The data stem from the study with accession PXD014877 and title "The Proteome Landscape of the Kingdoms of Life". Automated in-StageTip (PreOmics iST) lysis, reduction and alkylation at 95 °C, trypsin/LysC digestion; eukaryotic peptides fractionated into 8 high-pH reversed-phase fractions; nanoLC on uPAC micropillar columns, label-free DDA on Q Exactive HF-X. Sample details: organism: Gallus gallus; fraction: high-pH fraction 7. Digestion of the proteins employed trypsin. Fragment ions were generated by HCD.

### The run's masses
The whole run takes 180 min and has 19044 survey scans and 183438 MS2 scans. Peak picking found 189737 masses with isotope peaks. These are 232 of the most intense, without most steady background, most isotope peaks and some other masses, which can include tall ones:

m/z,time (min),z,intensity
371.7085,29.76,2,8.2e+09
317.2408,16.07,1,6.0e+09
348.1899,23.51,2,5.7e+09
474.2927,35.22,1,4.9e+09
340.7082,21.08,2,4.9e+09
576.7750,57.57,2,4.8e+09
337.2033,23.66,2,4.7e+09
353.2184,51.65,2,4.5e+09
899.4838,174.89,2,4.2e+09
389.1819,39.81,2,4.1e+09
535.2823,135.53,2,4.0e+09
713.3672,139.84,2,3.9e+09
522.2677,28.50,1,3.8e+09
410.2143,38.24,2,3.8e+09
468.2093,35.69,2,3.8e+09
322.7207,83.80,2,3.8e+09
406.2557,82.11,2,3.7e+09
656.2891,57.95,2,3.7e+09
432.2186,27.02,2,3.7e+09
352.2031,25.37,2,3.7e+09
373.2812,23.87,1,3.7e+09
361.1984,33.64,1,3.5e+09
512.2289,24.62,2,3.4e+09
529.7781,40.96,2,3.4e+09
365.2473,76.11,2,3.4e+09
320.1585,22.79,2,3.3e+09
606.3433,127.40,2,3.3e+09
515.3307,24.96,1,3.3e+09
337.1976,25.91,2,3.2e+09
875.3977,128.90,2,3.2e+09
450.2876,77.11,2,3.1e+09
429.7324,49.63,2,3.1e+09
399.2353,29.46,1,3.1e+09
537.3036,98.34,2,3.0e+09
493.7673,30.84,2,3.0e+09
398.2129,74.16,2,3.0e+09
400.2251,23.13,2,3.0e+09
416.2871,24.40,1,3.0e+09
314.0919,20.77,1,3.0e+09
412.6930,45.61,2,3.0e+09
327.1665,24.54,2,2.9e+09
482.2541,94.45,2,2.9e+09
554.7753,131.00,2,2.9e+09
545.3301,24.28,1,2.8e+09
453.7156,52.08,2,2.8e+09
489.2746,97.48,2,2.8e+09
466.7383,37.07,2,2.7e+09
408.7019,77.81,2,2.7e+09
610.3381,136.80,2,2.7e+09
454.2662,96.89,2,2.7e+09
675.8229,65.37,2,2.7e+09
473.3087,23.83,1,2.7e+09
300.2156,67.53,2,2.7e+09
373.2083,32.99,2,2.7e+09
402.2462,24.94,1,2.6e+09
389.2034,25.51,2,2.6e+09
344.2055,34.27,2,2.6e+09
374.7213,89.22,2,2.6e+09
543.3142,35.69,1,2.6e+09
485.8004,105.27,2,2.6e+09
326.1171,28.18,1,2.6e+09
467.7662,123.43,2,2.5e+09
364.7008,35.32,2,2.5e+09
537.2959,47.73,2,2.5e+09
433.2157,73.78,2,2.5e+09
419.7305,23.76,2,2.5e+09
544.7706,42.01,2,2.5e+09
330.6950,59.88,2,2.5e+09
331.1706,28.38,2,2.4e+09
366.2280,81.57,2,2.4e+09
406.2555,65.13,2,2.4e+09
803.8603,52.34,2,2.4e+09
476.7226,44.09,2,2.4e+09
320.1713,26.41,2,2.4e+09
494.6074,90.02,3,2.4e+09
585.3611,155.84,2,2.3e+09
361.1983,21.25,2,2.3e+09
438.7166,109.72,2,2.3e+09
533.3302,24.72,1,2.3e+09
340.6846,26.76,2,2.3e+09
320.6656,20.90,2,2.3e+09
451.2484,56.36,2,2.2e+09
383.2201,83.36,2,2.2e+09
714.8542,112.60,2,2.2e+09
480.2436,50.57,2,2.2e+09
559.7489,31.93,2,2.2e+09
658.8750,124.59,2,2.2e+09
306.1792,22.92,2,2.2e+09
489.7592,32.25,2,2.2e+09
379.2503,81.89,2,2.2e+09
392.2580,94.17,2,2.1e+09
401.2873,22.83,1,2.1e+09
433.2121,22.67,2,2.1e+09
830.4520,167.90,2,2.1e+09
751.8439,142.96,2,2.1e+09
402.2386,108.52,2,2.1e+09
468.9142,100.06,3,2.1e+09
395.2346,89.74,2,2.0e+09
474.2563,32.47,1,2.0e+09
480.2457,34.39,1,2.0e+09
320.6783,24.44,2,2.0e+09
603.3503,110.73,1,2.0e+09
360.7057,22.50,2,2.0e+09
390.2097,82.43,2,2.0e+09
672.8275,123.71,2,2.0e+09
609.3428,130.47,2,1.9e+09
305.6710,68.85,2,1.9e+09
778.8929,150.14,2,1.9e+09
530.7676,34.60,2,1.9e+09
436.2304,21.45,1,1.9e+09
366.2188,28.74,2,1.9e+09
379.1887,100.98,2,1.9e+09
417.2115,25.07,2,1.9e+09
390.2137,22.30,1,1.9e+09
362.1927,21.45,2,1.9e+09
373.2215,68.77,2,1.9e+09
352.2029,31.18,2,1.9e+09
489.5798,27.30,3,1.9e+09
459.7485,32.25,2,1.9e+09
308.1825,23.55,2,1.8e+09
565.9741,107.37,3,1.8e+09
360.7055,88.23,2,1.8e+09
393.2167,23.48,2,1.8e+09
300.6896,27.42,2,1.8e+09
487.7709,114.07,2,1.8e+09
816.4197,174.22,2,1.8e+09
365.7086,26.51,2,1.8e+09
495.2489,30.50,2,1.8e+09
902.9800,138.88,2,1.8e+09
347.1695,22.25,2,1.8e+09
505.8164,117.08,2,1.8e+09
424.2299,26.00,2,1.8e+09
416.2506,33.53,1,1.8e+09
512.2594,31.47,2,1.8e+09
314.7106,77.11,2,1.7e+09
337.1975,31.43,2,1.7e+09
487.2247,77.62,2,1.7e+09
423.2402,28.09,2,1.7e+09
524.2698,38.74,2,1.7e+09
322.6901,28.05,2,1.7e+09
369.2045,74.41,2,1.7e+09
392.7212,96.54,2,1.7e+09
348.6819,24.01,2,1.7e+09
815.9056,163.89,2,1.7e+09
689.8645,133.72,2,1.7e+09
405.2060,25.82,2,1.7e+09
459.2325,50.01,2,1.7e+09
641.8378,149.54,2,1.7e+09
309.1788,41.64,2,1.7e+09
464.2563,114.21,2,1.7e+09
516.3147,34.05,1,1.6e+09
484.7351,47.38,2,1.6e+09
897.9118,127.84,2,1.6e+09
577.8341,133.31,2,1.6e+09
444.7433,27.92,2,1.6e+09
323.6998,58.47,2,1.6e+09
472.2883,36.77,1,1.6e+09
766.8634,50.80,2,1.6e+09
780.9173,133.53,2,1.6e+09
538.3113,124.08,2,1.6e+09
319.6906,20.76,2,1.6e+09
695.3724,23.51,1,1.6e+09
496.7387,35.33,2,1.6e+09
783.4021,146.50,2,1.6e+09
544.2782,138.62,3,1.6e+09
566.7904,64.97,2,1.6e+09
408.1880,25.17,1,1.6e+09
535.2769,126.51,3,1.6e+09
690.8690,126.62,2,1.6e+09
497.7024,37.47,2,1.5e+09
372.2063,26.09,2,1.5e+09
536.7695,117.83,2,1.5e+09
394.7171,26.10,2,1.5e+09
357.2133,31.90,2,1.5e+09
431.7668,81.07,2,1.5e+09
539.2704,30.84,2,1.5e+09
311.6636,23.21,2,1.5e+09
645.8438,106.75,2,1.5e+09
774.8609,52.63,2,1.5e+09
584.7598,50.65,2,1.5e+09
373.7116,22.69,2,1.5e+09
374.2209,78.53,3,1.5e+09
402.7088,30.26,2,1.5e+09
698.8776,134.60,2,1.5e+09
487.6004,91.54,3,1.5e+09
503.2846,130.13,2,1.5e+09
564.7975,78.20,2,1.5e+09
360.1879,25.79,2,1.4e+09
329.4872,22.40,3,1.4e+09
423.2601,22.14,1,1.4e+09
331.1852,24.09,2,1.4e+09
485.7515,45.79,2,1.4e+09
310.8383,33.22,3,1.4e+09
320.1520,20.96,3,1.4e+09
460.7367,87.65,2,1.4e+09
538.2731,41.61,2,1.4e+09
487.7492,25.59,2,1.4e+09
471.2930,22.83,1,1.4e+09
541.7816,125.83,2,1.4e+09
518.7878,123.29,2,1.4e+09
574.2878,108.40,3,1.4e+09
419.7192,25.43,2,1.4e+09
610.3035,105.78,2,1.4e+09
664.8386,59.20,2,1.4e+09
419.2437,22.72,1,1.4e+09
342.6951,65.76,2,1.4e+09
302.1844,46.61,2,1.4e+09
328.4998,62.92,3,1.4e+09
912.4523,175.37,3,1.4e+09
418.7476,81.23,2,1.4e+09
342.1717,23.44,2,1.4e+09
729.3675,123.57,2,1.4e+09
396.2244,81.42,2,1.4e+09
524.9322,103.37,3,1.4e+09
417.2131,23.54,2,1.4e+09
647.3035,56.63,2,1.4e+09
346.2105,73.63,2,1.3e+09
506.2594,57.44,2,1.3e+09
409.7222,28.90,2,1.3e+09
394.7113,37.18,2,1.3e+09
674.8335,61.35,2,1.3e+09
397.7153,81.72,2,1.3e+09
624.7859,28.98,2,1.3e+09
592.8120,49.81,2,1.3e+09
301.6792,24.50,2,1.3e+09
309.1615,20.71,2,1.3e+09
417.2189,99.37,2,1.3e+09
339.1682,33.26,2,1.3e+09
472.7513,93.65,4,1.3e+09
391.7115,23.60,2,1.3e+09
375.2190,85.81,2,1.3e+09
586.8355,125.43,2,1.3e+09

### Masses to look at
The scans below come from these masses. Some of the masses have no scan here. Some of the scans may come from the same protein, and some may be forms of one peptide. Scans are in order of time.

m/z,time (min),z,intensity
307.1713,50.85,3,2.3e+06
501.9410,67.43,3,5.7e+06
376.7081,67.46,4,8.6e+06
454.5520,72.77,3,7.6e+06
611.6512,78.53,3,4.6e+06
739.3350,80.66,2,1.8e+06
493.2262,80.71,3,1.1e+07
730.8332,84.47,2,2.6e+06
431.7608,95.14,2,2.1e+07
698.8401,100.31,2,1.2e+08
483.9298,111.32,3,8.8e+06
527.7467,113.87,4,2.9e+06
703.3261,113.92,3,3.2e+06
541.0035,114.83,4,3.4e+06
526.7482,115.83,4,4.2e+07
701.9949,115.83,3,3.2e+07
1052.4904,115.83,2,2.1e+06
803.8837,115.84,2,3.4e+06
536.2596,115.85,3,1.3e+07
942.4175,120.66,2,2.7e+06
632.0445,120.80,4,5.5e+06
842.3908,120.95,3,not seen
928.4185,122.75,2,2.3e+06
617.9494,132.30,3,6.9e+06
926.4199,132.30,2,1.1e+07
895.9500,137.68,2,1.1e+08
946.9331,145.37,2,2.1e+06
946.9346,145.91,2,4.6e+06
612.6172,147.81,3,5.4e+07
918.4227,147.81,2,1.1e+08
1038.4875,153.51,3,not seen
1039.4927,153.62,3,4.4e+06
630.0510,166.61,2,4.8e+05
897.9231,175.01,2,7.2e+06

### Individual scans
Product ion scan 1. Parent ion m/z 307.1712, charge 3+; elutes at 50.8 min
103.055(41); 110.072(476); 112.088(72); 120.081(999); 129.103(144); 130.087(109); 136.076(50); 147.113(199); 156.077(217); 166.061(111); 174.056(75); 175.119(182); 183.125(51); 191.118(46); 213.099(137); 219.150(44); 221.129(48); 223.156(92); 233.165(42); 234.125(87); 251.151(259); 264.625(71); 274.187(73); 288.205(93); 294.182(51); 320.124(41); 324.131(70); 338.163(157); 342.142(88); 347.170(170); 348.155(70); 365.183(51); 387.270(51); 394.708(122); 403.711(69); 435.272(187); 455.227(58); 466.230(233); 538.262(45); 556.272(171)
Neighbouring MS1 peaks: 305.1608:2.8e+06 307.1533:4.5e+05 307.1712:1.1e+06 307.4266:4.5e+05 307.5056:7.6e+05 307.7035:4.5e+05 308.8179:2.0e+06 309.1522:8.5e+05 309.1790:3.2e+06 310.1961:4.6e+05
Fragment ions: 156.077 y1 | 213.099 y2 | 342.142 y3 | 455.227 y4 | 556.272 y5 | 347.170 y6 2+ | 403.711 y7 2+ | 324.131 y3-H2O | 538.262 y5-H2O | 338.163 y6-H2O 2+ | 394.708 y7-H2O 2+ | 110.072 Imm-H
Call: LLHTLEGH
Posterior probability: 99%
Other contenders: none close

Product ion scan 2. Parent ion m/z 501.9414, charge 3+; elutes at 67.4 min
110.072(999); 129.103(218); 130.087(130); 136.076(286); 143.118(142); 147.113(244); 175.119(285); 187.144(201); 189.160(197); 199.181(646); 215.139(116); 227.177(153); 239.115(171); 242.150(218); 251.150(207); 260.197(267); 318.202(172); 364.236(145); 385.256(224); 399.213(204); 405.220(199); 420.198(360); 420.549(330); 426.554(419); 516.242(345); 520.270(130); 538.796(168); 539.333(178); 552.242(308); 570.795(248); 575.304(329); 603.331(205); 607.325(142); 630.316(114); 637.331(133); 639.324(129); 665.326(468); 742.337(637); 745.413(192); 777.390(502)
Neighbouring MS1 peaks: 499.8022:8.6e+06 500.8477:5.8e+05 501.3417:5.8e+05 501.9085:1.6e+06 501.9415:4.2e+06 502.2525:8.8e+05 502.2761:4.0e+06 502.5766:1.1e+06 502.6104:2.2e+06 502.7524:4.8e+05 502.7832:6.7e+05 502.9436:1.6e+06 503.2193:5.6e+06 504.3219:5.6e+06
Fragment ions: 175.119 y1 | 385.256 y3 | 603.331 y5 | 399.213 y7 2+ | 520.270 y9 2+ | 570.795 y10 2+ | 639.324 y11 2+ | 426.554 y11 3+ | 227.177 b2 | 364.236 b3 | 539.333 y5-CH4SO | 538.796 y10-CH4SO 2+ | 607.325 y11-CH4SO 2+ | 630.316 y11-H2O 2+ | 199.181 a2 | 110.072 Imm-H
Call: LLHTLEGHAM[+15.9949]PIR
Posterior probability: 99%
Other contenders: none close

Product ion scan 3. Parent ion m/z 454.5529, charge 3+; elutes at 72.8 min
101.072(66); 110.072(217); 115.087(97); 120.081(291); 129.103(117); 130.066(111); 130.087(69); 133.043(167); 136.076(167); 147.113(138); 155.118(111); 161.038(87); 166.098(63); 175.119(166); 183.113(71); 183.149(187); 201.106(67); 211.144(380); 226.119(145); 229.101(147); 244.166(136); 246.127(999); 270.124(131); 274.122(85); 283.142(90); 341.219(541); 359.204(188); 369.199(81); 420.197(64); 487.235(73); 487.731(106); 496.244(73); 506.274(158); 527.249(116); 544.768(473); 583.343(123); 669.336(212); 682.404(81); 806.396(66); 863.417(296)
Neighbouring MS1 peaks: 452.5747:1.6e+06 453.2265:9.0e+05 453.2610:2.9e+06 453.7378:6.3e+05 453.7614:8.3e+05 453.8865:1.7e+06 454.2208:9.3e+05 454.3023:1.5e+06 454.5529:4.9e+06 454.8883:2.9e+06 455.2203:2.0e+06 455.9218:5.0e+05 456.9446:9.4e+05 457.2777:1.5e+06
Fragment ions: 175.119 y1 | 359.204 y3 | 506.274 y4 | 669.336 y5 | 806.396 y6 | 863.417 y7 | 496.244 y8 2+ | 544.768 y9 2+ | 274.122 b2 | 487.235 y8-H2O 2+ | 487.731 y8-NH3 2+ | 133.043 a1 | 246.127 a2 | 183.149 LP-CO internal | 211.144 LP internal | 226.119 PQ internal | 283.142 PQG internal | 420.197 PQGH internal | 101.072 Imm-Q | 110.072 Imm-H | 120.081 Imm-F | 136.076 Imm-Y
Call: C[+57.0215]LPQGHYFPSR
Posterior probability: 99%
Other contenders: none close

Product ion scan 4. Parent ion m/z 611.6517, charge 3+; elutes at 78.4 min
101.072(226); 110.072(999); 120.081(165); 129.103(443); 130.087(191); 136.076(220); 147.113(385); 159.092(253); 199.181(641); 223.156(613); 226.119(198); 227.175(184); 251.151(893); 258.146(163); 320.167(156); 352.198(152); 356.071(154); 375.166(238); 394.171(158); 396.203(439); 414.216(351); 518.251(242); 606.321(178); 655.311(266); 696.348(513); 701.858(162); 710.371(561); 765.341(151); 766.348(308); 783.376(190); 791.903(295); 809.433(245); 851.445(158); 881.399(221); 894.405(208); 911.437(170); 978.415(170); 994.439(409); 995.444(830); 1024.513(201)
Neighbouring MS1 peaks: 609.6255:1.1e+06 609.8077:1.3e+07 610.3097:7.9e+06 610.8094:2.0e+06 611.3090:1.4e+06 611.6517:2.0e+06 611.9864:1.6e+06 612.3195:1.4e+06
Fragment ions: 147.113 y1 | 518.251 y4 | 655.311 y5 | 783.376 y6 | 911.437 y7 | 1024.513 y8 | 710.371 y12 2+ | 791.903 y13 2+ | 251.151 b2 | 414.216 b3 | 320.167 b5 2+ | 696.348 b6 | 809.433 b7 | 129.103 y1-H2O | 130.087 y1-NH3 | 258.146 y2-NH3 | 766.348 y6-NH3 | 894.405 y7-NH3 | 701.858 y12-NH3 2+ | 396.203 b3-H2O | 223.156 a2 | 199.181 LL-CO internal | 226.119 PQ internal | 227.175 LL internal | 101.072 Imm-Q | 110.072 Imm-H | 136.076 Imm-Y
Call: HLYPQGLLQQHDQQK
Posterior probability: 99%
Other contenders: none close

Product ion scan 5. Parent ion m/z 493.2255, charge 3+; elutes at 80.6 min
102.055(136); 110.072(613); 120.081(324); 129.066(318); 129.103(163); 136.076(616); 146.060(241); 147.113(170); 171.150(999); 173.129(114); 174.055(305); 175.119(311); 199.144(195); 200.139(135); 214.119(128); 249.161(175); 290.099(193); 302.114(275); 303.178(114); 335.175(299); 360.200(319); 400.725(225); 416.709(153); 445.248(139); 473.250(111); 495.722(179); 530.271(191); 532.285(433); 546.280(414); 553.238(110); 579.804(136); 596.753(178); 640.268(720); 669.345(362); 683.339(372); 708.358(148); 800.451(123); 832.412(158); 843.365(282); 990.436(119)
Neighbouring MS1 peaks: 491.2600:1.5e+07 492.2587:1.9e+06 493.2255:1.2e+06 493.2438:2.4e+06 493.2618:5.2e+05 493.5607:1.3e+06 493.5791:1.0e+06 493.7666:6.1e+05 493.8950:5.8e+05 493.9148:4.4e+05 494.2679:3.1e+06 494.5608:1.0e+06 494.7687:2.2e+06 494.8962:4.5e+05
Fragment ions: 175.119 y1 | 303.178 y2 | 360.200 y3 | 546.280 y4 | 683.339 y5 | 843.365 y6 | 990.436 y7 | 495.722 y7 2+ | 553.238 y8 2+ | 596.753 y9 2+ | 640.268 y10 2+ | 199.144 b2 | 171.150 a2 | 290.099 SSD internal | 110.072 Imm-H | 120.081 Imm-F
Call: VVSSDFC[+57.0215]HWGQR
Posterior probability: 99%
Other contenders: none close

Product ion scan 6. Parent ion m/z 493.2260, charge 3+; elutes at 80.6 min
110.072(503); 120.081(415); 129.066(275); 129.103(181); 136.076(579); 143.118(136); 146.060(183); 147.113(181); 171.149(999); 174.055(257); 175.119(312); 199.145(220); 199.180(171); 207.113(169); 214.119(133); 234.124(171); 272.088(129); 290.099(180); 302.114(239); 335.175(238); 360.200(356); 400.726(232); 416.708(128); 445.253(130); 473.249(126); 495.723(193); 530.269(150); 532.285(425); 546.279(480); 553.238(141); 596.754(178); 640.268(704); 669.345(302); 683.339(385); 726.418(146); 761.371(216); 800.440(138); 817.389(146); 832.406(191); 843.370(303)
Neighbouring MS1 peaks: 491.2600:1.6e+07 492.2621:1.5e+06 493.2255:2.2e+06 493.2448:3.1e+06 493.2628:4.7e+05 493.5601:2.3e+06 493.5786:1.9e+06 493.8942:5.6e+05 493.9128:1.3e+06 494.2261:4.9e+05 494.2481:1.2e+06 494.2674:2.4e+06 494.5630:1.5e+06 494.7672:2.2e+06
The same precursor as scan 5 and at about the same time. Recurring here: that scan's y3, y4, y5, y6, y7 2+, y8 2+, y9 2+ and y10 2+.
Fragment ions: 175.119 y1 | 360.200 y3 | 546.279 y4 | 683.339 y5 | 843.370 y6 | 495.723 y7 2+ | 553.238 y8 2+ | 596.754 y9 2+ | 640.268 y10 2+ | 199.145 b2 | 171.149 a2 | 272.088 SSD-H2O internal | 290.099 SSD internal | 110.072 Imm-H | 120.081 Imm-F
Call: VVSSDFC[+57.0215]HWGQR
Posterior probability: 99%
Other contenders: none close

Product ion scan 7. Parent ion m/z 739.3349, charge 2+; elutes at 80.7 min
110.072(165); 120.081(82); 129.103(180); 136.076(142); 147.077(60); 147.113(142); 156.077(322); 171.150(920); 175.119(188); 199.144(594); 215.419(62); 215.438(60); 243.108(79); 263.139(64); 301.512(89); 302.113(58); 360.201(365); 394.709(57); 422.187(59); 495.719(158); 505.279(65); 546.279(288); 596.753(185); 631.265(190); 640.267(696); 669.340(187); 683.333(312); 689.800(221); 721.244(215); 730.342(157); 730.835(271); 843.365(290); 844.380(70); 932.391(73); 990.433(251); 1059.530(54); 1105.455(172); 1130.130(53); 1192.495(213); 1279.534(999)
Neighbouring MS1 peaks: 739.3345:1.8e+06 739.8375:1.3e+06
The same neutral mass as scan 5, at another charge and at about the same time. The peaks in common include scan 5's y3, y4, y5, y6, y7, y7 2+, y9 2+ and y10 2+.
Fragment ions: 175.119 y1 | 360.201 y3 | 546.279 y4 | 683.333 y5 | 843.365 y6 | 422.187 y6 2+ | 990.433 y7 | 495.719 y7 2+ | 1105.455 y8 | 1192.495 y9 | 596.753 y9 2+ | 1279.534 y10 | 640.267 y10 2+ | 689.800 y11 2+ | 199.144 b2 | 932.391 b8 | 631.265 y10-H2O 2+ | 171.150 a2 | 730.342 parent-H2O 2+ | 110.072 Imm-H | 120.081 Imm-F
Call: VVSSDFC[+57.0215]HWGQR
Posterior probability: 99%
Other contenders: none close

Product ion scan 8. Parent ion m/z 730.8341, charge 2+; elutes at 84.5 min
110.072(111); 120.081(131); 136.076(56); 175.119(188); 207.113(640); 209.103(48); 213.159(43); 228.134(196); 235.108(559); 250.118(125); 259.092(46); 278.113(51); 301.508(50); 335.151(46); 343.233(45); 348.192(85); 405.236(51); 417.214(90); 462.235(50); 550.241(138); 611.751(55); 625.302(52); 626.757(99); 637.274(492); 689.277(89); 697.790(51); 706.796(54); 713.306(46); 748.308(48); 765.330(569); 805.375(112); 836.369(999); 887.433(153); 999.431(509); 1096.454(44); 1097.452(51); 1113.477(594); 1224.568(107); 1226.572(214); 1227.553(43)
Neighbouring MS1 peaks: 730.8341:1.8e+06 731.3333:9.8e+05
Fragment ions: 175.119 y1 | 335.151 y2 | 550.241 y4 | 637.274 y5 | 765.330 y6 | 836.369 y7 | 999.431 y8 | 1113.477 y9 | 1226.572 y10 | 235.108 b2 | 348.192 b3 | 462.235 b4 | 625.302 b5 | 748.308 y6-NH3 | 1096.454 y9-NH3 | 207.113 a2 | 228.134 LN internal | 250.118 NY-CO internal | 278.113 NY internal | 120.081 Imm-F | 136.076 Imm-Y | 1097.452 y9-NH3 13C
Call: SFLNYAQSSQC[+57.0215]R
Posterior probability: 99%
Other contenders: none close

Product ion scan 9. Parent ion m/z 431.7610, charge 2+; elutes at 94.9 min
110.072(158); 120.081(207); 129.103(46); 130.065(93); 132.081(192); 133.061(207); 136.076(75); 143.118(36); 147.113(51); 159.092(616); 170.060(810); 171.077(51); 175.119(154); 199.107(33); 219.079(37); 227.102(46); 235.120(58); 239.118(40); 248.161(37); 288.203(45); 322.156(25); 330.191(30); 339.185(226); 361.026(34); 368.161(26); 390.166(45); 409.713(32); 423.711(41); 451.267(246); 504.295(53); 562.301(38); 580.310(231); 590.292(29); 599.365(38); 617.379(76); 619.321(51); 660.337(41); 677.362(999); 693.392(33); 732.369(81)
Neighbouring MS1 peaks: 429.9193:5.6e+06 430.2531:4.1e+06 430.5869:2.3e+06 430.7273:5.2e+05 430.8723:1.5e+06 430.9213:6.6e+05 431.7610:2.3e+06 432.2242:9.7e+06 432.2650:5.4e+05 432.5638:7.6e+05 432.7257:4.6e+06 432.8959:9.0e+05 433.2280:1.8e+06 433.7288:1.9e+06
Fragment ions: 133.061 y1 | 235.120 b2 | 504.295 b5 | 617.379 b6 | 330.191 b3-H2O | 599.365 b6-H2O | 110.072 Imm-H
Call: HPIGVLLN
Posterior probability: 65%
Other contenders: anything else 35%

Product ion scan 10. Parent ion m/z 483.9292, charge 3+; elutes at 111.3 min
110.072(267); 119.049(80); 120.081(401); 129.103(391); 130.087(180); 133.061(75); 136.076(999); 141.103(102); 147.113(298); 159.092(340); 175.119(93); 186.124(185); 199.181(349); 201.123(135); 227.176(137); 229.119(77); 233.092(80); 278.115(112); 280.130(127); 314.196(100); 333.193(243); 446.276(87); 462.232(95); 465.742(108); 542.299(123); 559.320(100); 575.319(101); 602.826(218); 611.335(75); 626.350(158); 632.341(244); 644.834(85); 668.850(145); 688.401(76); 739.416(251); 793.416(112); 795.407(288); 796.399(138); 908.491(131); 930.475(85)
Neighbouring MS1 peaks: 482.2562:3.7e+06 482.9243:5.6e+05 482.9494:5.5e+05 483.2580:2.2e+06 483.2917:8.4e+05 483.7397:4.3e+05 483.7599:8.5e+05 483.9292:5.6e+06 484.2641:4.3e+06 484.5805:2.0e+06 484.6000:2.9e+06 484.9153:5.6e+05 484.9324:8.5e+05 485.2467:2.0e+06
Fragment ions: 147.113 y1 | 333.193 y2 | 446.276 y3 | 575.319 y4 | 632.341 y5 | 795.407 y6 | 908.491 y7 | 611.335 y9 2+ | 668.850 y10 2+ | 229.119 b2 | 542.299 b4 | 129.103 y1-H2O | 130.087 y1-NH3 | 602.826 y9-NH3 2+ | 201.123 a2 | 136.076 Imm-Y | 159.092 Imm-W
Call: IDQK[+57.0215]IYGELWK
Posterior probability: 75%
Other contenders: anything else 25%

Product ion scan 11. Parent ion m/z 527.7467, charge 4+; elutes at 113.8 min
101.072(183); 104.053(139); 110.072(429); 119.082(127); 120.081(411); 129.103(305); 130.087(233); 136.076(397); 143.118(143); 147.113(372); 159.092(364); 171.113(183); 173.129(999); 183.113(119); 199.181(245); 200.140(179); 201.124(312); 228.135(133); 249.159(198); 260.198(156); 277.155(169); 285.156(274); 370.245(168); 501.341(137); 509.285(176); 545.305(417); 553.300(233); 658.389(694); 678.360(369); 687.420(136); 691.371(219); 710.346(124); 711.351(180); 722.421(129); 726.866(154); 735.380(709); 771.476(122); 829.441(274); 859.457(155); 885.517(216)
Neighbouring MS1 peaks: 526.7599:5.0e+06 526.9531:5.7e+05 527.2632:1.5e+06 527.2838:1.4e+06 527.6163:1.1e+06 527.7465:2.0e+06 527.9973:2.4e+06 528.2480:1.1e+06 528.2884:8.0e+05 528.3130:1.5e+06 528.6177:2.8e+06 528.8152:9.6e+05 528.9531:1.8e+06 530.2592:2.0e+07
Fragment ions: none made
Call: unassigned

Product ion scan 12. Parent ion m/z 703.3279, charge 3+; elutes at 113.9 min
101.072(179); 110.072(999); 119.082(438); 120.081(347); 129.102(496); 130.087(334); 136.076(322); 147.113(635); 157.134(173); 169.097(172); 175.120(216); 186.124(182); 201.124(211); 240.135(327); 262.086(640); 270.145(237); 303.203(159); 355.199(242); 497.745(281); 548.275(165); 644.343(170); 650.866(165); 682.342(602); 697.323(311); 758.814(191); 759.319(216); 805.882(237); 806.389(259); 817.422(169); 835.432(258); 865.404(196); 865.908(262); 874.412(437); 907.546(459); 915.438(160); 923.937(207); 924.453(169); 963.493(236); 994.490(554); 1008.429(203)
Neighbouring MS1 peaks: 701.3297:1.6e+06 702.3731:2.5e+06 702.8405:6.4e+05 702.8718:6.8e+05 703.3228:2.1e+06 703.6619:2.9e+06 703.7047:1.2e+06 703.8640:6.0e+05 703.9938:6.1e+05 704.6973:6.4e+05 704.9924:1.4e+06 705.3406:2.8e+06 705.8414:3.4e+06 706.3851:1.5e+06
Fragment ions: 147.113 y1 | 303.203 y3 | 835.432 y7 | 963.493 y8 | 805.882 y13 2+ | 874.412 y14 2+ | 923.937 y15 2+ | 262.086 b2 | 1008.429 b8 | 758.814 b12 2+ | 129.102 y1-H2O | 130.087 y1-NH3 | 817.422 y7-H2O | 865.404 y14-H2O 2+ | 865.908 y14-NH3 2+ | 915.438 y15-NH3 2+ | 697.323 parent-H2O 3+ | 101.072 Imm-Q | 110.072 Imm-H | 120.081 Imm-F | 759.319 b12 2+ 13C | 806.389 y13 2+ 13C
Call: TC[+57.0215]VHTFFDHQDQVW[+3.9949]GVK
Posterior probability: 85%
Other contenders: anything else 15%

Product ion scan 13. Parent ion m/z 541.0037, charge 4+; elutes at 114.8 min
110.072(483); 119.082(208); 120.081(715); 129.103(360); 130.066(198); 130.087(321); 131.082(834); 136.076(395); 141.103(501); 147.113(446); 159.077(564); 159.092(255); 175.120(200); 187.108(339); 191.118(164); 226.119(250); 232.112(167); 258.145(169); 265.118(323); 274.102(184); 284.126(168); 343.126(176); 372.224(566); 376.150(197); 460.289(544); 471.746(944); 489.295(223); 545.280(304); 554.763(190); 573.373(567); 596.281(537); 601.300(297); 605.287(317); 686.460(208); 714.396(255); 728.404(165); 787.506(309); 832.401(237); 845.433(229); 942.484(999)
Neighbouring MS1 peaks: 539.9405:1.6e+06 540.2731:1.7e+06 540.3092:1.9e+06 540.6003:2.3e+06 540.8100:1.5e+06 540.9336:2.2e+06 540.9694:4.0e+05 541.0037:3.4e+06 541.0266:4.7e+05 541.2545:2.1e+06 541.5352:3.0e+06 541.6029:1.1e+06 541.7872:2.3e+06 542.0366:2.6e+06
Fragment ions: 147.113 y1 | 159.077 b1 | 129.103 y1-H2O | 130.087 y1-NH3 | 942.484 y8-NH3 | 471.746 y8-NH3 2+ | 131.082 a1 | 110.072 Imm-H | 120.081 Imm-F | 159.092 Imm-W
Call: [+57.0215]-TC[+57.0215]VHTFFDHQDQVWGVK
Posterior probability: 20%
Other contenders: TC[+57.0215]VHTFFDH[+57.0215]QDQVWGVK 10%; SAVSLDQFVSSC[+57.0215]GNKM[+15.9949]SEAK 10%; anything else 60%

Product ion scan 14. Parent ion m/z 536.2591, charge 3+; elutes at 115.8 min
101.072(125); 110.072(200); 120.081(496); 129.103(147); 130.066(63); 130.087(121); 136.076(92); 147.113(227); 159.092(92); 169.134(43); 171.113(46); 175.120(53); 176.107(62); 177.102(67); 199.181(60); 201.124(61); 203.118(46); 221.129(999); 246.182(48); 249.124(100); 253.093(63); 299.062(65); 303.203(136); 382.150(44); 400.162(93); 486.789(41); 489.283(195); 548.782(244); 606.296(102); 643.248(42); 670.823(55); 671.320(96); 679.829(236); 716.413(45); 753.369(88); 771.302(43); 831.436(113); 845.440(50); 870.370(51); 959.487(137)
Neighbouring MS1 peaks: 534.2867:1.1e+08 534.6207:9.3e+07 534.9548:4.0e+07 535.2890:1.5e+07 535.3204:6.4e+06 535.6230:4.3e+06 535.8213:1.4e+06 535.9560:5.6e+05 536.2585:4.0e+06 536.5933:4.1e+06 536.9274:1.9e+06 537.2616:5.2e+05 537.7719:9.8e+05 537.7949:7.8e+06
Fragment ions: 147.113 y1 | 246.182 y2 | 303.203 y3 | 489.283 y4 | 716.413 y6 | 831.436 y7 | 548.782 y9 2+ | 606.296 y10 2+ | 679.829 y11 2+ | 753.369 y12 2+ | 249.124 b2 | 129.103 y1-H2O | 130.087 y1-NH3 | 670.823 y11-H2O 2+ | 671.320 y11-NH3 2+ | 221.129 a2 | 253.093 DH internal | 400.162 FDH internal | 101.072 Imm-Q | 110.072 Imm-H | 120.081 Imm-F | 159.092 Imm-W
Call: TFFDHQDQVWGVK
Posterior probability: 99%
Other contenders: none close

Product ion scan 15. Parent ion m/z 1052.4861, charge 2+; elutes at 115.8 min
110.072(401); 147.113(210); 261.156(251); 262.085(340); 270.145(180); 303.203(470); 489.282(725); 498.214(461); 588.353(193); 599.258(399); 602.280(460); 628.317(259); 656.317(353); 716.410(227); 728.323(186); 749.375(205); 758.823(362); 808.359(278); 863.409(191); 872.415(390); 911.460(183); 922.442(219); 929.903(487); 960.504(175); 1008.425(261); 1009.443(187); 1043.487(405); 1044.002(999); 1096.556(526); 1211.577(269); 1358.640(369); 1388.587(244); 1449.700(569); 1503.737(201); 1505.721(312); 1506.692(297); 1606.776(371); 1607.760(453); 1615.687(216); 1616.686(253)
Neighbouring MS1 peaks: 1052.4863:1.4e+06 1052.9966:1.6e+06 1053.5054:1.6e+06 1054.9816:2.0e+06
Against scan 12, this peptide measures about 4.00 Da lighter. The peaks in common include that scan's b2, b8, b12 2+, y1 and y3. Moved by the same mass, divided by the ion's charge: that scan's y14 2+ to 872.415.
Fragment ions: 147.113 y1 | 303.203 y3 | 489.282 y4 | 588.353 y5 | 716.410 y6 | 1096.556 y9 | 1211.577 y10 | 1358.640 y11 | 1505.721 y12 | 1606.776 y13 | 872.415 y14 2+ | 262.085 b2 | 498.214 b4 | 599.258 b5 | 1008.425 b8 | 1388.587 b11 | 758.823 b12 2+ | 1615.687 b13 | 808.359 b13 2+ | 929.903 b15 2+ | 863.409 y14-H2O 2+ | 728.323 b6-H2O | 1043.487 parent-H2O 2+ | 110.072 Imm-H | 1616.686 b13 13C
Call: TC[+57.0215]VHTFFDHQDQVWGVK
Posterior probability: 99%
Other contenders: none close

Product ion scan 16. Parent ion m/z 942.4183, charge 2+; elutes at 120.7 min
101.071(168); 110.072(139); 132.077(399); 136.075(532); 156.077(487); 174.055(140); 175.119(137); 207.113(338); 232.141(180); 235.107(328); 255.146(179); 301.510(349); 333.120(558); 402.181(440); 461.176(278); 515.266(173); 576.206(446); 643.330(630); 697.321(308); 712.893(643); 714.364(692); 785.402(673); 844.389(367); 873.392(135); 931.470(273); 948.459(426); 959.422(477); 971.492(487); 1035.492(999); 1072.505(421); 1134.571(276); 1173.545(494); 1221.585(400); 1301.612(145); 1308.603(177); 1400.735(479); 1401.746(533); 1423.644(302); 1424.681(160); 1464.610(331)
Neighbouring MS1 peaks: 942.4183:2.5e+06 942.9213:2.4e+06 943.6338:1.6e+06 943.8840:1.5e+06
Fragment ions: 156.077 y1 | 255.146 y2 | 402.181 y3 | 515.266 y4 | 643.330 y6 | 714.364 y7 | 785.402 y8 | 948.459 y9 | 1035.492 y10 | 1134.571 y11 | 1221.585 y12 | 1308.603 y13 | 1423.644 y14 | 333.120 b2 | 461.176 b3 | 576.206 b4 | 971.492 y10-CH4SO | 207.113 YA-CO internal | 235.107 YA internal | 101.071 Imm-Q | 110.072 Imm-H | 136.075 Imm-Y
Call: NW[+31.9898]QDSSVSYAAGALM[+15.9949]VH
Posterior probability: 90%
Other contenders: none close

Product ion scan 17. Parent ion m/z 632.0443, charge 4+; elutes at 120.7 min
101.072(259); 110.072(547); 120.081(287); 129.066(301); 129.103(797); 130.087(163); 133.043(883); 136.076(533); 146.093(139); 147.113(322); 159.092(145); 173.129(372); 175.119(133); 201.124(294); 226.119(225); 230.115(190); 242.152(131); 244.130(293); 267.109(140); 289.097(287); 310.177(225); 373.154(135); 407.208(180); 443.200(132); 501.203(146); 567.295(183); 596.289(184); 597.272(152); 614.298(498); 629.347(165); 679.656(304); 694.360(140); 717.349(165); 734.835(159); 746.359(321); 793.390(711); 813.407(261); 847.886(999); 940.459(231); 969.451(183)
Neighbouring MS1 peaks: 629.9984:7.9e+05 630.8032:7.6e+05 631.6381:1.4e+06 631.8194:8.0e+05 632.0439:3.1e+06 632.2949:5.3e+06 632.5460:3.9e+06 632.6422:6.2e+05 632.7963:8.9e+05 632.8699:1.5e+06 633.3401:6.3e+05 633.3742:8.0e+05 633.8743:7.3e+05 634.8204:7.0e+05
Fragment ions: 147.113 y1 | 310.177 y2 | 567.295 y4 | 793.390 y6 | 940.459 y7 | 734.835 y13 2+ | 847.886 y15 2+ | 969.451 y17 2+ | 679.656 y18 3+ | 717.349 y19 3+ | 746.359 y20 3+ | 129.066 b2 | 289.097 b3 | 129.103 y1-H2O | 130.087 y1-NH3 | 101.072 a2 | 173.129 SI-CO internal | 201.124 SI internal | 244.130 DK internal | 110.072 Imm-H | 120.081 Imm-F | 133.043 Imm-C(cam) | 136.076 Imm-Y | 159.092 Imm-W
Call: AGC[+57.0215]SIVDKPEGGGGYHFPEWAYK
Posterior probability: 99%
Other contenders: none close

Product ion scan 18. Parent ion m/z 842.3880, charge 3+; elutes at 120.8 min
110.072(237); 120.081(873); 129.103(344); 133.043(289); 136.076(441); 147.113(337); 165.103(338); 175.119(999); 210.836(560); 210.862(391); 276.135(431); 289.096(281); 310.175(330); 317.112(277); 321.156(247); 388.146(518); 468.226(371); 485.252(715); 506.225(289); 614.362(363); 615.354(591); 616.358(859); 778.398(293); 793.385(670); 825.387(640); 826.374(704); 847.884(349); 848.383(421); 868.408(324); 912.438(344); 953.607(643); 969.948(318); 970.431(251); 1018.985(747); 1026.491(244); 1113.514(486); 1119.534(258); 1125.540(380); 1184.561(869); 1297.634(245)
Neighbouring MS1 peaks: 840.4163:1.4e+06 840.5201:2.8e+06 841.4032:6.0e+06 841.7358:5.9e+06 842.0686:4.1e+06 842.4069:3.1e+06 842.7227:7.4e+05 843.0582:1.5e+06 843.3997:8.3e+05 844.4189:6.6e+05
The same neutral mass as scan 17, in a different charge state and at about the same time. The peaks in common include that scan's b3, y1, y2, y6 and y15 2+.
Fragment ions: 147.113 y1 | 310.175 y2 | 793.385 y6 | 847.884 y15 2+ | 1018.985 y18 2+ | 289.096 b3 | 129.103 y1-H2O | 110.072 Imm-H | 120.081 Imm-F | 133.043 Imm-C(cam) | 136.076 Imm-Y | 848.383 y15 2+ 13C
Call: AGC[+57.0215]SIVDKPEGGGGYHFPEWAYK
Posterior probability: 90%
Other contenders: none close

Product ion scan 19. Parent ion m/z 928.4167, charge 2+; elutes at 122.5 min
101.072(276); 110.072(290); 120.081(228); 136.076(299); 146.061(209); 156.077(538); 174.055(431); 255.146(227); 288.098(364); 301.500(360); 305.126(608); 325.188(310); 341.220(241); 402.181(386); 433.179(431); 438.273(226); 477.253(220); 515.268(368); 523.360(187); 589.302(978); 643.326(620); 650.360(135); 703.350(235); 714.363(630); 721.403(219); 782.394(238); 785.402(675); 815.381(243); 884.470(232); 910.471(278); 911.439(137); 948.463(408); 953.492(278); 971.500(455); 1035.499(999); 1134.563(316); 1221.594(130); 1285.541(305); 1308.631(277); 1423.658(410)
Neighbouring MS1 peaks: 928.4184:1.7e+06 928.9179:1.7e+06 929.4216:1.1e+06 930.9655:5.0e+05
Relative to scan 16, the neutral mass is about 28.00 Da lighter. Recurring here: scan 16's y7, y8, y9, y10, y11, y12, y13 and y14. Moved by the same mass: that scan's b2 to 305.126, b3 to 433.179.
Fragment ions: 156.077 y1 | 255.146 y2 | 402.181 y3 | 515.268 y4 | 643.326 y6 | 714.363 y7 | 785.402 y8 | 948.463 y9 | 1035.499 y10 | 1134.563 y11 | 1221.594 y12 | 1308.631 y13 | 1423.658 y14 | 305.126 b2 | 433.179 b3 | 650.360 y7-CH4SO | 721.403 y8-CH4SO | 884.470 y9-CH4SO | 971.500 y10-CH4SO | 288.098 b2-NH3 | 101.072 Imm-Q | 110.072 Imm-H | 136.076 Imm-Y
Call: NW[+3.9949]QDSSVSYAAGALM[+15.9949]VH
Posterior probability: 90%
Other contenders: none close

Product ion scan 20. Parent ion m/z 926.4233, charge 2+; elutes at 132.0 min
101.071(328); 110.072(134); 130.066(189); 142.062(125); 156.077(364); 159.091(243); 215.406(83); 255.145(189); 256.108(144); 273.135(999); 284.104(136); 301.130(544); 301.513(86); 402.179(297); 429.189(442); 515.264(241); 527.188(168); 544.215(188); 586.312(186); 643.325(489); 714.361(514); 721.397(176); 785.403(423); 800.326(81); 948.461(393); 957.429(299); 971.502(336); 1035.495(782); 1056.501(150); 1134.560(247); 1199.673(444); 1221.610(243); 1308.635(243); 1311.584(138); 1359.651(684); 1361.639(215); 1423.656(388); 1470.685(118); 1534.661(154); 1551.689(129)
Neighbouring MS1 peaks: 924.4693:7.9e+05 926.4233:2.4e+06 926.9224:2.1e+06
Relative to scan 19, the neutral mass is about 3.99 Da lighter. Shared peaks include scan 19's y7, y8, y9, y10, y11, y12, y13 and y14. Moved by the same mass: scan 19's b3 to 429.189.
Fragment ions: 156.077 y1 | 255.145 y2 | 402.179 y3 | 515.264 y4 | 643.325 y6 | 714.361 y7 | 785.403 y8 | 948.461 y9 | 1035.495 y10 | 1134.560 y11 | 1221.610 y12 | 1308.635 y13 | 1423.656 y14 | 301.130 b2 | 429.189 b3 | 544.215 b4 | 721.397 y8-CH4SO | 971.502 y10-CH4SO | 1359.651 y14-CH4SO | 284.104 b2-NH3 | 527.188 b4-NH3 | 800.326 b7-NH3 | 273.135 a2 | 101.071 Imm-Q | 110.072 Imm-H | 159.091 Imm-W
Call: NWQDSSVSYAAGALM[+15.9949]VH
Posterior probability: 99%
Other contenders: none close

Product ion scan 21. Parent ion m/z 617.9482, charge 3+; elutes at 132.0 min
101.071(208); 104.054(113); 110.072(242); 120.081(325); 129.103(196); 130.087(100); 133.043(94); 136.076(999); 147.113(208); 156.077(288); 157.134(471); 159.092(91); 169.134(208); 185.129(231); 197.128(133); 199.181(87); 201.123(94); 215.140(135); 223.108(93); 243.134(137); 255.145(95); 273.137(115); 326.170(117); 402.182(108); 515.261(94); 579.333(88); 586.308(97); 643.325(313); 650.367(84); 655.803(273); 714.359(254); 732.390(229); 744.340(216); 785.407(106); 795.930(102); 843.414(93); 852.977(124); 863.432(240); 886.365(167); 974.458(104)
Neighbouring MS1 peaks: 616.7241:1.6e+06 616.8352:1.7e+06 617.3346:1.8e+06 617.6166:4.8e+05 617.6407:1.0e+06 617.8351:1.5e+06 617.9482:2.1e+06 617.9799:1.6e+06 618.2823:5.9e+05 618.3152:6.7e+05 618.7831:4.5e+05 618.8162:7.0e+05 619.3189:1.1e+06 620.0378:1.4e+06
The same neutral mass as scan 20, in a different charge state and at about the same time. Recurring here: scan 20's y1, y2, y3, y4, y6, y7 and y8.
Fragment ions: 156.077 y1 | 255.145 y2 | 402.182 y3 | 515.261 y4 | 586.308 y5 | 643.325 y6 | 714.359 y7 | 785.407 y8 | 650.367 y7-CH4SO | 886.365 b8-H2O | 273.137 a2 | 157.134 AL-CO internal | 185.129 AL internal | 101.071 Imm-Q | 104.054 Imm-M | 110.072 Imm-H | 136.076 Imm-Y | 159.092 Imm-W
Call: NWQDSSVSYAAGALM[+15.9949]VH
Posterior probability: 99%
Other contenders: none close

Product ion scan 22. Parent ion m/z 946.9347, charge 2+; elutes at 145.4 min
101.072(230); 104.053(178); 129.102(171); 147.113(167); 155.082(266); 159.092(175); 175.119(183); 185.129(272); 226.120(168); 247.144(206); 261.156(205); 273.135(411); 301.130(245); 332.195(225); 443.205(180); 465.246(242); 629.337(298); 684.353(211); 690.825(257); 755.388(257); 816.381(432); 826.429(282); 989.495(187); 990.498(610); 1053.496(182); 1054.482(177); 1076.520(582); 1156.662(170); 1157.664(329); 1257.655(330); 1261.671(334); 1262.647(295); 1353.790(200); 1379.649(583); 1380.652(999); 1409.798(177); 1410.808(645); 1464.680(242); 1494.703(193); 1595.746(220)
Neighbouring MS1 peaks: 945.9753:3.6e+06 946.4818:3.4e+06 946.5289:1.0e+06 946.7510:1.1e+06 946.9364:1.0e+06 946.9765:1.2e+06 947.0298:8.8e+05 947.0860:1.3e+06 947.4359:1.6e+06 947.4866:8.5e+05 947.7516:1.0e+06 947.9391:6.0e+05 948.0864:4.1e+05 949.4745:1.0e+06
Relative to scan 20, the neutral mass is about 41.02 Da heavier. Recurring here: that scan's b2. Moved by the same mass: scan 20's y3 to 443.205, y6 to 684.353, y7 to 755.388, y8 to 826.429, y9 to 989.495.
Fragment ions: 443.205 y3 | 684.353 y6 | 755.388 y7 | 826.429 y8 | 989.495 y9 | 1076.520 y10 | 1464.680 y14 | 301.130 b2 | 273.135 a2 | 101.072 Imm-Q | 104.053 Imm-M | 159.092 Imm-W
Call: NWQDSSVSYAAGALMVH[+57.0215]
Posterior probability: 55%
Other contenders: NWQDSSVSYAAGALM[+57.0215]VH 15%; anything else 30%

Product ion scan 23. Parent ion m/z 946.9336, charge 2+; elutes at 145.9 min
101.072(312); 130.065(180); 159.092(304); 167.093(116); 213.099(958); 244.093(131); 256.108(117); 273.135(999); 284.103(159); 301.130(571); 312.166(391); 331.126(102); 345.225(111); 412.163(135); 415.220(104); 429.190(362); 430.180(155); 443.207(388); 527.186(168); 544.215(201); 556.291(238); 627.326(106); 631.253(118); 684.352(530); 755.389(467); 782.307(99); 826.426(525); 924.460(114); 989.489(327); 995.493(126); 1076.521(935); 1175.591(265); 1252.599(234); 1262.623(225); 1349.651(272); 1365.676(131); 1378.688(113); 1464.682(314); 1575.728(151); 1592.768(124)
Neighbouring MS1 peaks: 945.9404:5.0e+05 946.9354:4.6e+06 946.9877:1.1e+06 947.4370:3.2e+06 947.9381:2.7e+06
Against scan 20, the neutral mass is about 41.02 Da heavier. Shared peaks include that scan's b2, b3 and b4. Moved by the same mass: scan 20's y3 to 443.207, y4 to 556.291, y6 to 684.352, y7 to 755.389, y8 to 826.426.
Fragment ions: 213.099 y1 | 312.166 y2 | 443.207 y3 | 556.291 y4 | 627.326 y5 | 684.352 y6 | 755.389 y7 | 826.426 y8 | 989.489 y9 | 1076.521 y10 | 1175.591 y11 | 1262.623 y12 | 1349.651 y13 | 1464.682 y14 | 301.130 b2 | 429.190 b3 | 544.215 b4 | 631.253 b5 | 1575.728 y15-NH3 | 284.103 b2-NH3 | 412.163 b3-NH3 | 527.186 b4-NH3 | 273.135 a2 | 244.093 QD internal | 331.126 QDS internal | 101.072 Imm-Q | 159.092 Imm-W
Call: NWQDSSVSYAAGALMVH[+57.0215]
Posterior probability: 90%
Other contenders: none close

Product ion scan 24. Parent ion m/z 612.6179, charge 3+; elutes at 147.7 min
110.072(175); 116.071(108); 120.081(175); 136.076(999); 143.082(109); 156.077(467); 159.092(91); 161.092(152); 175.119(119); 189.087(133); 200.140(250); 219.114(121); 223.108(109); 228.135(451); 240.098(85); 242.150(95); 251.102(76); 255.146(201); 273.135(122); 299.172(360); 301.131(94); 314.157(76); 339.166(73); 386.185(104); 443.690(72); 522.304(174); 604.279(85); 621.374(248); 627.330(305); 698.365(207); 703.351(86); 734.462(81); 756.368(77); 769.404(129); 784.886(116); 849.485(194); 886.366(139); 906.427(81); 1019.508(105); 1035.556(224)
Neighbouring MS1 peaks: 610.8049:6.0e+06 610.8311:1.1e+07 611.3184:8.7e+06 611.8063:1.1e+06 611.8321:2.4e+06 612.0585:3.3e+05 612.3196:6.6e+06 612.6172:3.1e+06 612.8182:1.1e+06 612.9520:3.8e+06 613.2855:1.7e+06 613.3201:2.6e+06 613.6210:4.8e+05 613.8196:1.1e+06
Against scan 23, the neutral mass is about 57.02 Da lighter. The peaks in common include scan 23's b2. Moved by the same mass: scan 23's y1 to 156.077, y2 to 255.146, y3 to 386.185, y6 to 627.330, y7 to 698.365.
Fragment ions: 156.077 y1 | 255.146 y2 | 386.185 y3 | 627.330 y6 | 698.365 y7 | 769.404 y8 | 1019.508 y10 | 301.131 b2 | 886.366 b8-H2O | 273.135 a2 | 143.082 AA internal | 223.108 SY-CO internal | 242.150 GAL internal | 251.102 SY internal | 110.072 Imm-H | 136.076 Imm-Y | 159.092 Imm-W
Call: NWQDSSVSYAAGALMVH
Posterior probability: 99%
Other contenders: none close

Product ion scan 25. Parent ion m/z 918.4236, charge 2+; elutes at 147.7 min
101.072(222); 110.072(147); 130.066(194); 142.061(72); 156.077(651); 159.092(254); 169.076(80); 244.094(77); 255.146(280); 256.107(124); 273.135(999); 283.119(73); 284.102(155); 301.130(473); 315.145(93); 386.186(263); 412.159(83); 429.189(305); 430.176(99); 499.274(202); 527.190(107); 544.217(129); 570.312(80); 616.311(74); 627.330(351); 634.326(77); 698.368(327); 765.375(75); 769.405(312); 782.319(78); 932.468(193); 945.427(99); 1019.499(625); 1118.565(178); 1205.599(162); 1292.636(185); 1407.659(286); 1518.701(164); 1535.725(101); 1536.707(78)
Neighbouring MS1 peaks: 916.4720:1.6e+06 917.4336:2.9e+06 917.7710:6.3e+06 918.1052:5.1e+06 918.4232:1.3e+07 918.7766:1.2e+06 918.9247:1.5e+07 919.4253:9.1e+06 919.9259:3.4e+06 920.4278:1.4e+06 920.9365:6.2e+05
Same neutral mass as scan 24, in a different charge state and at about the same time. Recurring here: that scan's b2, y1, y2, y3, y6, y7, y8 and y10.
Fragment ions: 156.077 y1 | 255.146 y2 | 386.186 y3 | 499.274 y4 | 570.312 y5 | 627.330 y6 | 698.368 y7 | 769.405 y8 | 932.468 y9 | 1019.499 y10 | 1118.565 y11 | 1205.599 y12 | 1292.636 y13 | 1407.659 y14 | 1535.725 y15 | 301.130 b2 | 429.189 b3 | 544.217 b4 | 1518.701 y15-NH3 | 283.119 b2-H2O | 284.102 b2-NH3 | 412.159 b3-NH3 | 527.190 b4-NH3 | 273.135 a2 | 244.094 QD internal | 315.145 WQ internal | 430.176 WQD internal | 101.072 Imm-Q | 110.072 Imm-H | 159.092 Imm-W
Call: NWQDSSVSYAAGALMVH
Posterior probability: 99%
Other contenders: none close

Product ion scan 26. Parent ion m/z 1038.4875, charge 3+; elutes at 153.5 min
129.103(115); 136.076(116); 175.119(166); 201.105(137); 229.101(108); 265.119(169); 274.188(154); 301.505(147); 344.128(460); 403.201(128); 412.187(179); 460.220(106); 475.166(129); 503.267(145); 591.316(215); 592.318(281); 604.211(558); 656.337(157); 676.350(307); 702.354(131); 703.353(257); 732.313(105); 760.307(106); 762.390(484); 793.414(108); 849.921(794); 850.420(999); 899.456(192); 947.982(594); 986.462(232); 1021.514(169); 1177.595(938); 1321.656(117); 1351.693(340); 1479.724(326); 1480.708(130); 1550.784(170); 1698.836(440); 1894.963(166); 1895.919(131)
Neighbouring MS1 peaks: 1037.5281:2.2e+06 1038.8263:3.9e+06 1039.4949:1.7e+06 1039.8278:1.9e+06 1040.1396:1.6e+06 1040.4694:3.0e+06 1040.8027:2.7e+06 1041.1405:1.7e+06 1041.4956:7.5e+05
Fragment ions: 175.119 y1 | 762.390 y6 | 899.456 y7 | 1351.693 y11 | 676.350 y11 2+ | 1698.836 y14 | 849.921 y14 2+ | 1894.963 y16 | 947.982 y16 2+ | 1021.514 y17 2+ | 1177.595 y20 2+ | 986.462 y25 3+ | 760.307 b7 | 129.103 a2 | 201.105 PM-CO internal | 229.101 PM internal | 344.128 PMD internal | 460.220 PNTF internal | 475.166 PMDM internal | 604.211 PMDME internal | 656.337 PNTFPV internal | 136.076 Imm-Y | 850.420 y14 2+ 13C
Call: GVPMDMEPNTFPVPSYPINQHPQQAYR
Posterior probability: 90%
Other contenders: none close

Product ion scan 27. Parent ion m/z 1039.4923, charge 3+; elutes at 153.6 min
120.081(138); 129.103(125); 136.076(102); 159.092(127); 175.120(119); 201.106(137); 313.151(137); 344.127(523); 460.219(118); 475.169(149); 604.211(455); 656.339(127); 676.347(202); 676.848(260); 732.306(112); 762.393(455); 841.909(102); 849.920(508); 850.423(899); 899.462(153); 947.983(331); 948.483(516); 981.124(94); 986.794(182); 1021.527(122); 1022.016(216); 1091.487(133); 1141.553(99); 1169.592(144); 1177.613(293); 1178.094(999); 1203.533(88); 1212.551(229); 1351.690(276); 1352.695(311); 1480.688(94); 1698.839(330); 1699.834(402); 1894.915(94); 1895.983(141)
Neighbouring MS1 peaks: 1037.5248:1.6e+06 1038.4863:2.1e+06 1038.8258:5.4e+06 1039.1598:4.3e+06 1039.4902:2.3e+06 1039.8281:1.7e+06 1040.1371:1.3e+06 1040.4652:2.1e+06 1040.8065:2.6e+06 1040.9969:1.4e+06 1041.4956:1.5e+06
Fragment ions: 175.120 y1 | 762.393 y6 | 899.462 y7 | 1141.553 y9 | 1351.690 y11 | 676.347 y11 2+ | 1698.839 y14 | 849.920 y14 2+ | 947.983 y16 2+ | 1021.527 y17 2+ | 1178.094 y20 2+ | 986.794 y25 3+ | 129.103 a2 | 344.127 PMD internal | 475.169 PMDM internal | 604.211 PMDME internal | 120.081 Imm-F | 136.076 Imm-Y | 676.848 y11 2+ 13C | 850.423 y14 2+ 13C | 948.483 y16 2+ 13C | 1352.695 y11 13C | 1699.834 y14 13C
Call: GVPMDMEPN[+0.9840]TFPVPSYPINQHPQQAYR selected as M+2
Posterior probability: 75%
Other contenders: GVPMDMEPNTFPVPSYPINQHPQQAYR selected as M+3 15%

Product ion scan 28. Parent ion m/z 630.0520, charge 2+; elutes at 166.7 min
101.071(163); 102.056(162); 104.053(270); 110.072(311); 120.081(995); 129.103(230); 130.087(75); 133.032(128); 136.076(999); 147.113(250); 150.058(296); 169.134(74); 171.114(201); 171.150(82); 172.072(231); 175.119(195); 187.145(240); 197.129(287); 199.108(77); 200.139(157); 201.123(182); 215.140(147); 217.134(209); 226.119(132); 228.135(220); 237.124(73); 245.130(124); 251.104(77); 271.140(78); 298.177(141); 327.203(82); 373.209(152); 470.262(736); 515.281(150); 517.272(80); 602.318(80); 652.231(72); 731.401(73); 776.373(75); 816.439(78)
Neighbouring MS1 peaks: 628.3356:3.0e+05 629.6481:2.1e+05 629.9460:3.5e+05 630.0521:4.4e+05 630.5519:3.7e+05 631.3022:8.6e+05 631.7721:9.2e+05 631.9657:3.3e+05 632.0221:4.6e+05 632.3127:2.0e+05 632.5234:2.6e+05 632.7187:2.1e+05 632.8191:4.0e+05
Fragment ions: none made
Call: no confident match

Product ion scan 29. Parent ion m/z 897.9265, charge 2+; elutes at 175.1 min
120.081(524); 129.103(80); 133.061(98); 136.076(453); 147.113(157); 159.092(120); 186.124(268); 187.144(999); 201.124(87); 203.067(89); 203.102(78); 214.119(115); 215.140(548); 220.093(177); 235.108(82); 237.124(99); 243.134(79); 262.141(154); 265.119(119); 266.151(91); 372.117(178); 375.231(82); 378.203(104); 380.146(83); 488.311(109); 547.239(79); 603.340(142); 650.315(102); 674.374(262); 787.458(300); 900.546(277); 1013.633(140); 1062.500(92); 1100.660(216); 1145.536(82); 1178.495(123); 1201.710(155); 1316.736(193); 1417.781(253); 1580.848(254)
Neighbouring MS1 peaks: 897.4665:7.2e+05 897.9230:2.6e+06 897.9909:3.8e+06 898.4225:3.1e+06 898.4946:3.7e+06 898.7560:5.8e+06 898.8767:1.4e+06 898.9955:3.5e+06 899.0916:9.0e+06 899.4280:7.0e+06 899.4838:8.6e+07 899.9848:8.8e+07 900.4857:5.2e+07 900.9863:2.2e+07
Fragment ions: 133.061 y1 | 220.093 y2 | 650.315 y6 | 547.239 b5 | 1145.536 b10 | 203.067 y2-NH3 | 120.081 Imm-F
Call: MGMNIIEQLDPVSFSN
Posterior probability: 85%
Other contenders: anything else 15%

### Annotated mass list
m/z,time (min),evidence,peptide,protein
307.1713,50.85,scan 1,LLHTLEGH,SKIC8
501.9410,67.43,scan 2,LLHTLEGHAM[+15.9949]PIR,SKIC8
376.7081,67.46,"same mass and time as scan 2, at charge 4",LLHTLEGHAM[+15.9949]PIR,SKIC8
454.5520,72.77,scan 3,C[+57.0215]LPQGHYFPSR,ADAM9
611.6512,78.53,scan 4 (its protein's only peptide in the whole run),HLYPQGLLQQHDQQK,TRERF1 (rests on one peptide)
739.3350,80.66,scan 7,VVSSDFC[+57.0215]HWGQR,MEMO1
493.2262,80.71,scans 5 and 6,VVSSDFC[+57.0215]HWGQR,MEMO1
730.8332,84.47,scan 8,SFLNYAQSSQC[+57.0215]R,MEMO1
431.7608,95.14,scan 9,HPIGVLLN (uncertain),"MEMO1, if the peptide is right"
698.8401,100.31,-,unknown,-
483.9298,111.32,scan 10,IDQK[+57.0215]IYGELWK (uncertain),"MEMO1, if the peptide is right"
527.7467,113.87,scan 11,unknown,-
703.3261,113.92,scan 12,TC[+57.0215]VHTFFDHQDQVW[+3.9949]GVK,SKIC8
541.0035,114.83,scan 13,[+57.0215]-TC[+57.0215]VHTFFDHQDQVWGVK (only a guess),"SKIC8, if the peptide is right"
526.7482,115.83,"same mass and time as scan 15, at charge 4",TC[+57.0215]VHTFFDHQDQVWGVK,SKIC8
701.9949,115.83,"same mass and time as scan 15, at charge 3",TC[+57.0215]VHTFFDHQDQVWGVK,SKIC8
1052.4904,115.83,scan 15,TC[+57.0215]VHTFFDHQDQVWGVK,SKIC8
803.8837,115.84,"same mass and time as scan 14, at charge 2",TFFDHQDQVWGVK,SKIC8
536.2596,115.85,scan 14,TFFDHQDQVWGVK,SKIC8
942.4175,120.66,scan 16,NW[+31.9898]QDSSVSYAAGALM[+15.9949]VH,MEMO1
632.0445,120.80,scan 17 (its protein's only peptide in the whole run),AGC[+57.0215]SIVDKPEGGGGYHFPEWAYK,ETV3 (rests on one peptide)
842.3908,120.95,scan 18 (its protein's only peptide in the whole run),AGC[+57.0215]SIVDKPEGGGGYHFPEWAYK,ETV3 (rests on one peptide)
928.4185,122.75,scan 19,NW[+3.9949]QDSSVSYAAGALM[+15.9949]VH,MEMO1
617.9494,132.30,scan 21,NWQDSSVSYAAGALM[+15.9949]VH,MEMO1
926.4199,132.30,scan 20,NWQDSSVSYAAGALM[+15.9949]VH,MEMO1
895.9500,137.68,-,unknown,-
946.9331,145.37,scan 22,NWQDSSVSYAAGALMVH[+57.0215] (uncertain),"MEMO1, if the peptide is right"
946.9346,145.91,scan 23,NWQDSSVSYAAGALMVH[+57.0215],MEMO1
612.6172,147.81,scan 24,NWQDSSVSYAAGALMVH,MEMO1
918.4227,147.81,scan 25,NWQDSSVSYAAGALMVH,MEMO1
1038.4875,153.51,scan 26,GVPMDMEPNTFPVPSYPINQHPQQAYR,ADAM9
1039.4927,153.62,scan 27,GVPMDMEPN[+0.9840]TFPVPSYPINQHPQQAYR selected as M+2 (uncertain),ADAM9
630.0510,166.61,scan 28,unknown,-
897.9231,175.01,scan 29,MGMNIIEQLDPVSFSN,MEMO1

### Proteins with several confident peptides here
- Scans 1, 2, 12, 14 and 15: 4 peptides of Superkiller complex protein 8 (SKIC8, Q5ZJH5). These scans cover residues 182-194 and 265-281 of its 305 residues. Scan 13 may belong here too.
- Scans 3, 26 and 27: 2 peptides of ADAM metallopeptidase domain 9 (ADAM9, A0A8V0Z1P0). These scans cover residues 838-864 and 904-914 of its 921 residues.
- Scans 5, 6, 7, 8, 16, 19, 20, 21, 23, 24, 25 and 29: 4 peptides of Protein MEMO1 (MEMO1, A0A8V0XXE6). These scans cover residues 217-228, 251-266 and 301-329 of its 329 residues. Scans 9, 10 and 22 may belong here too.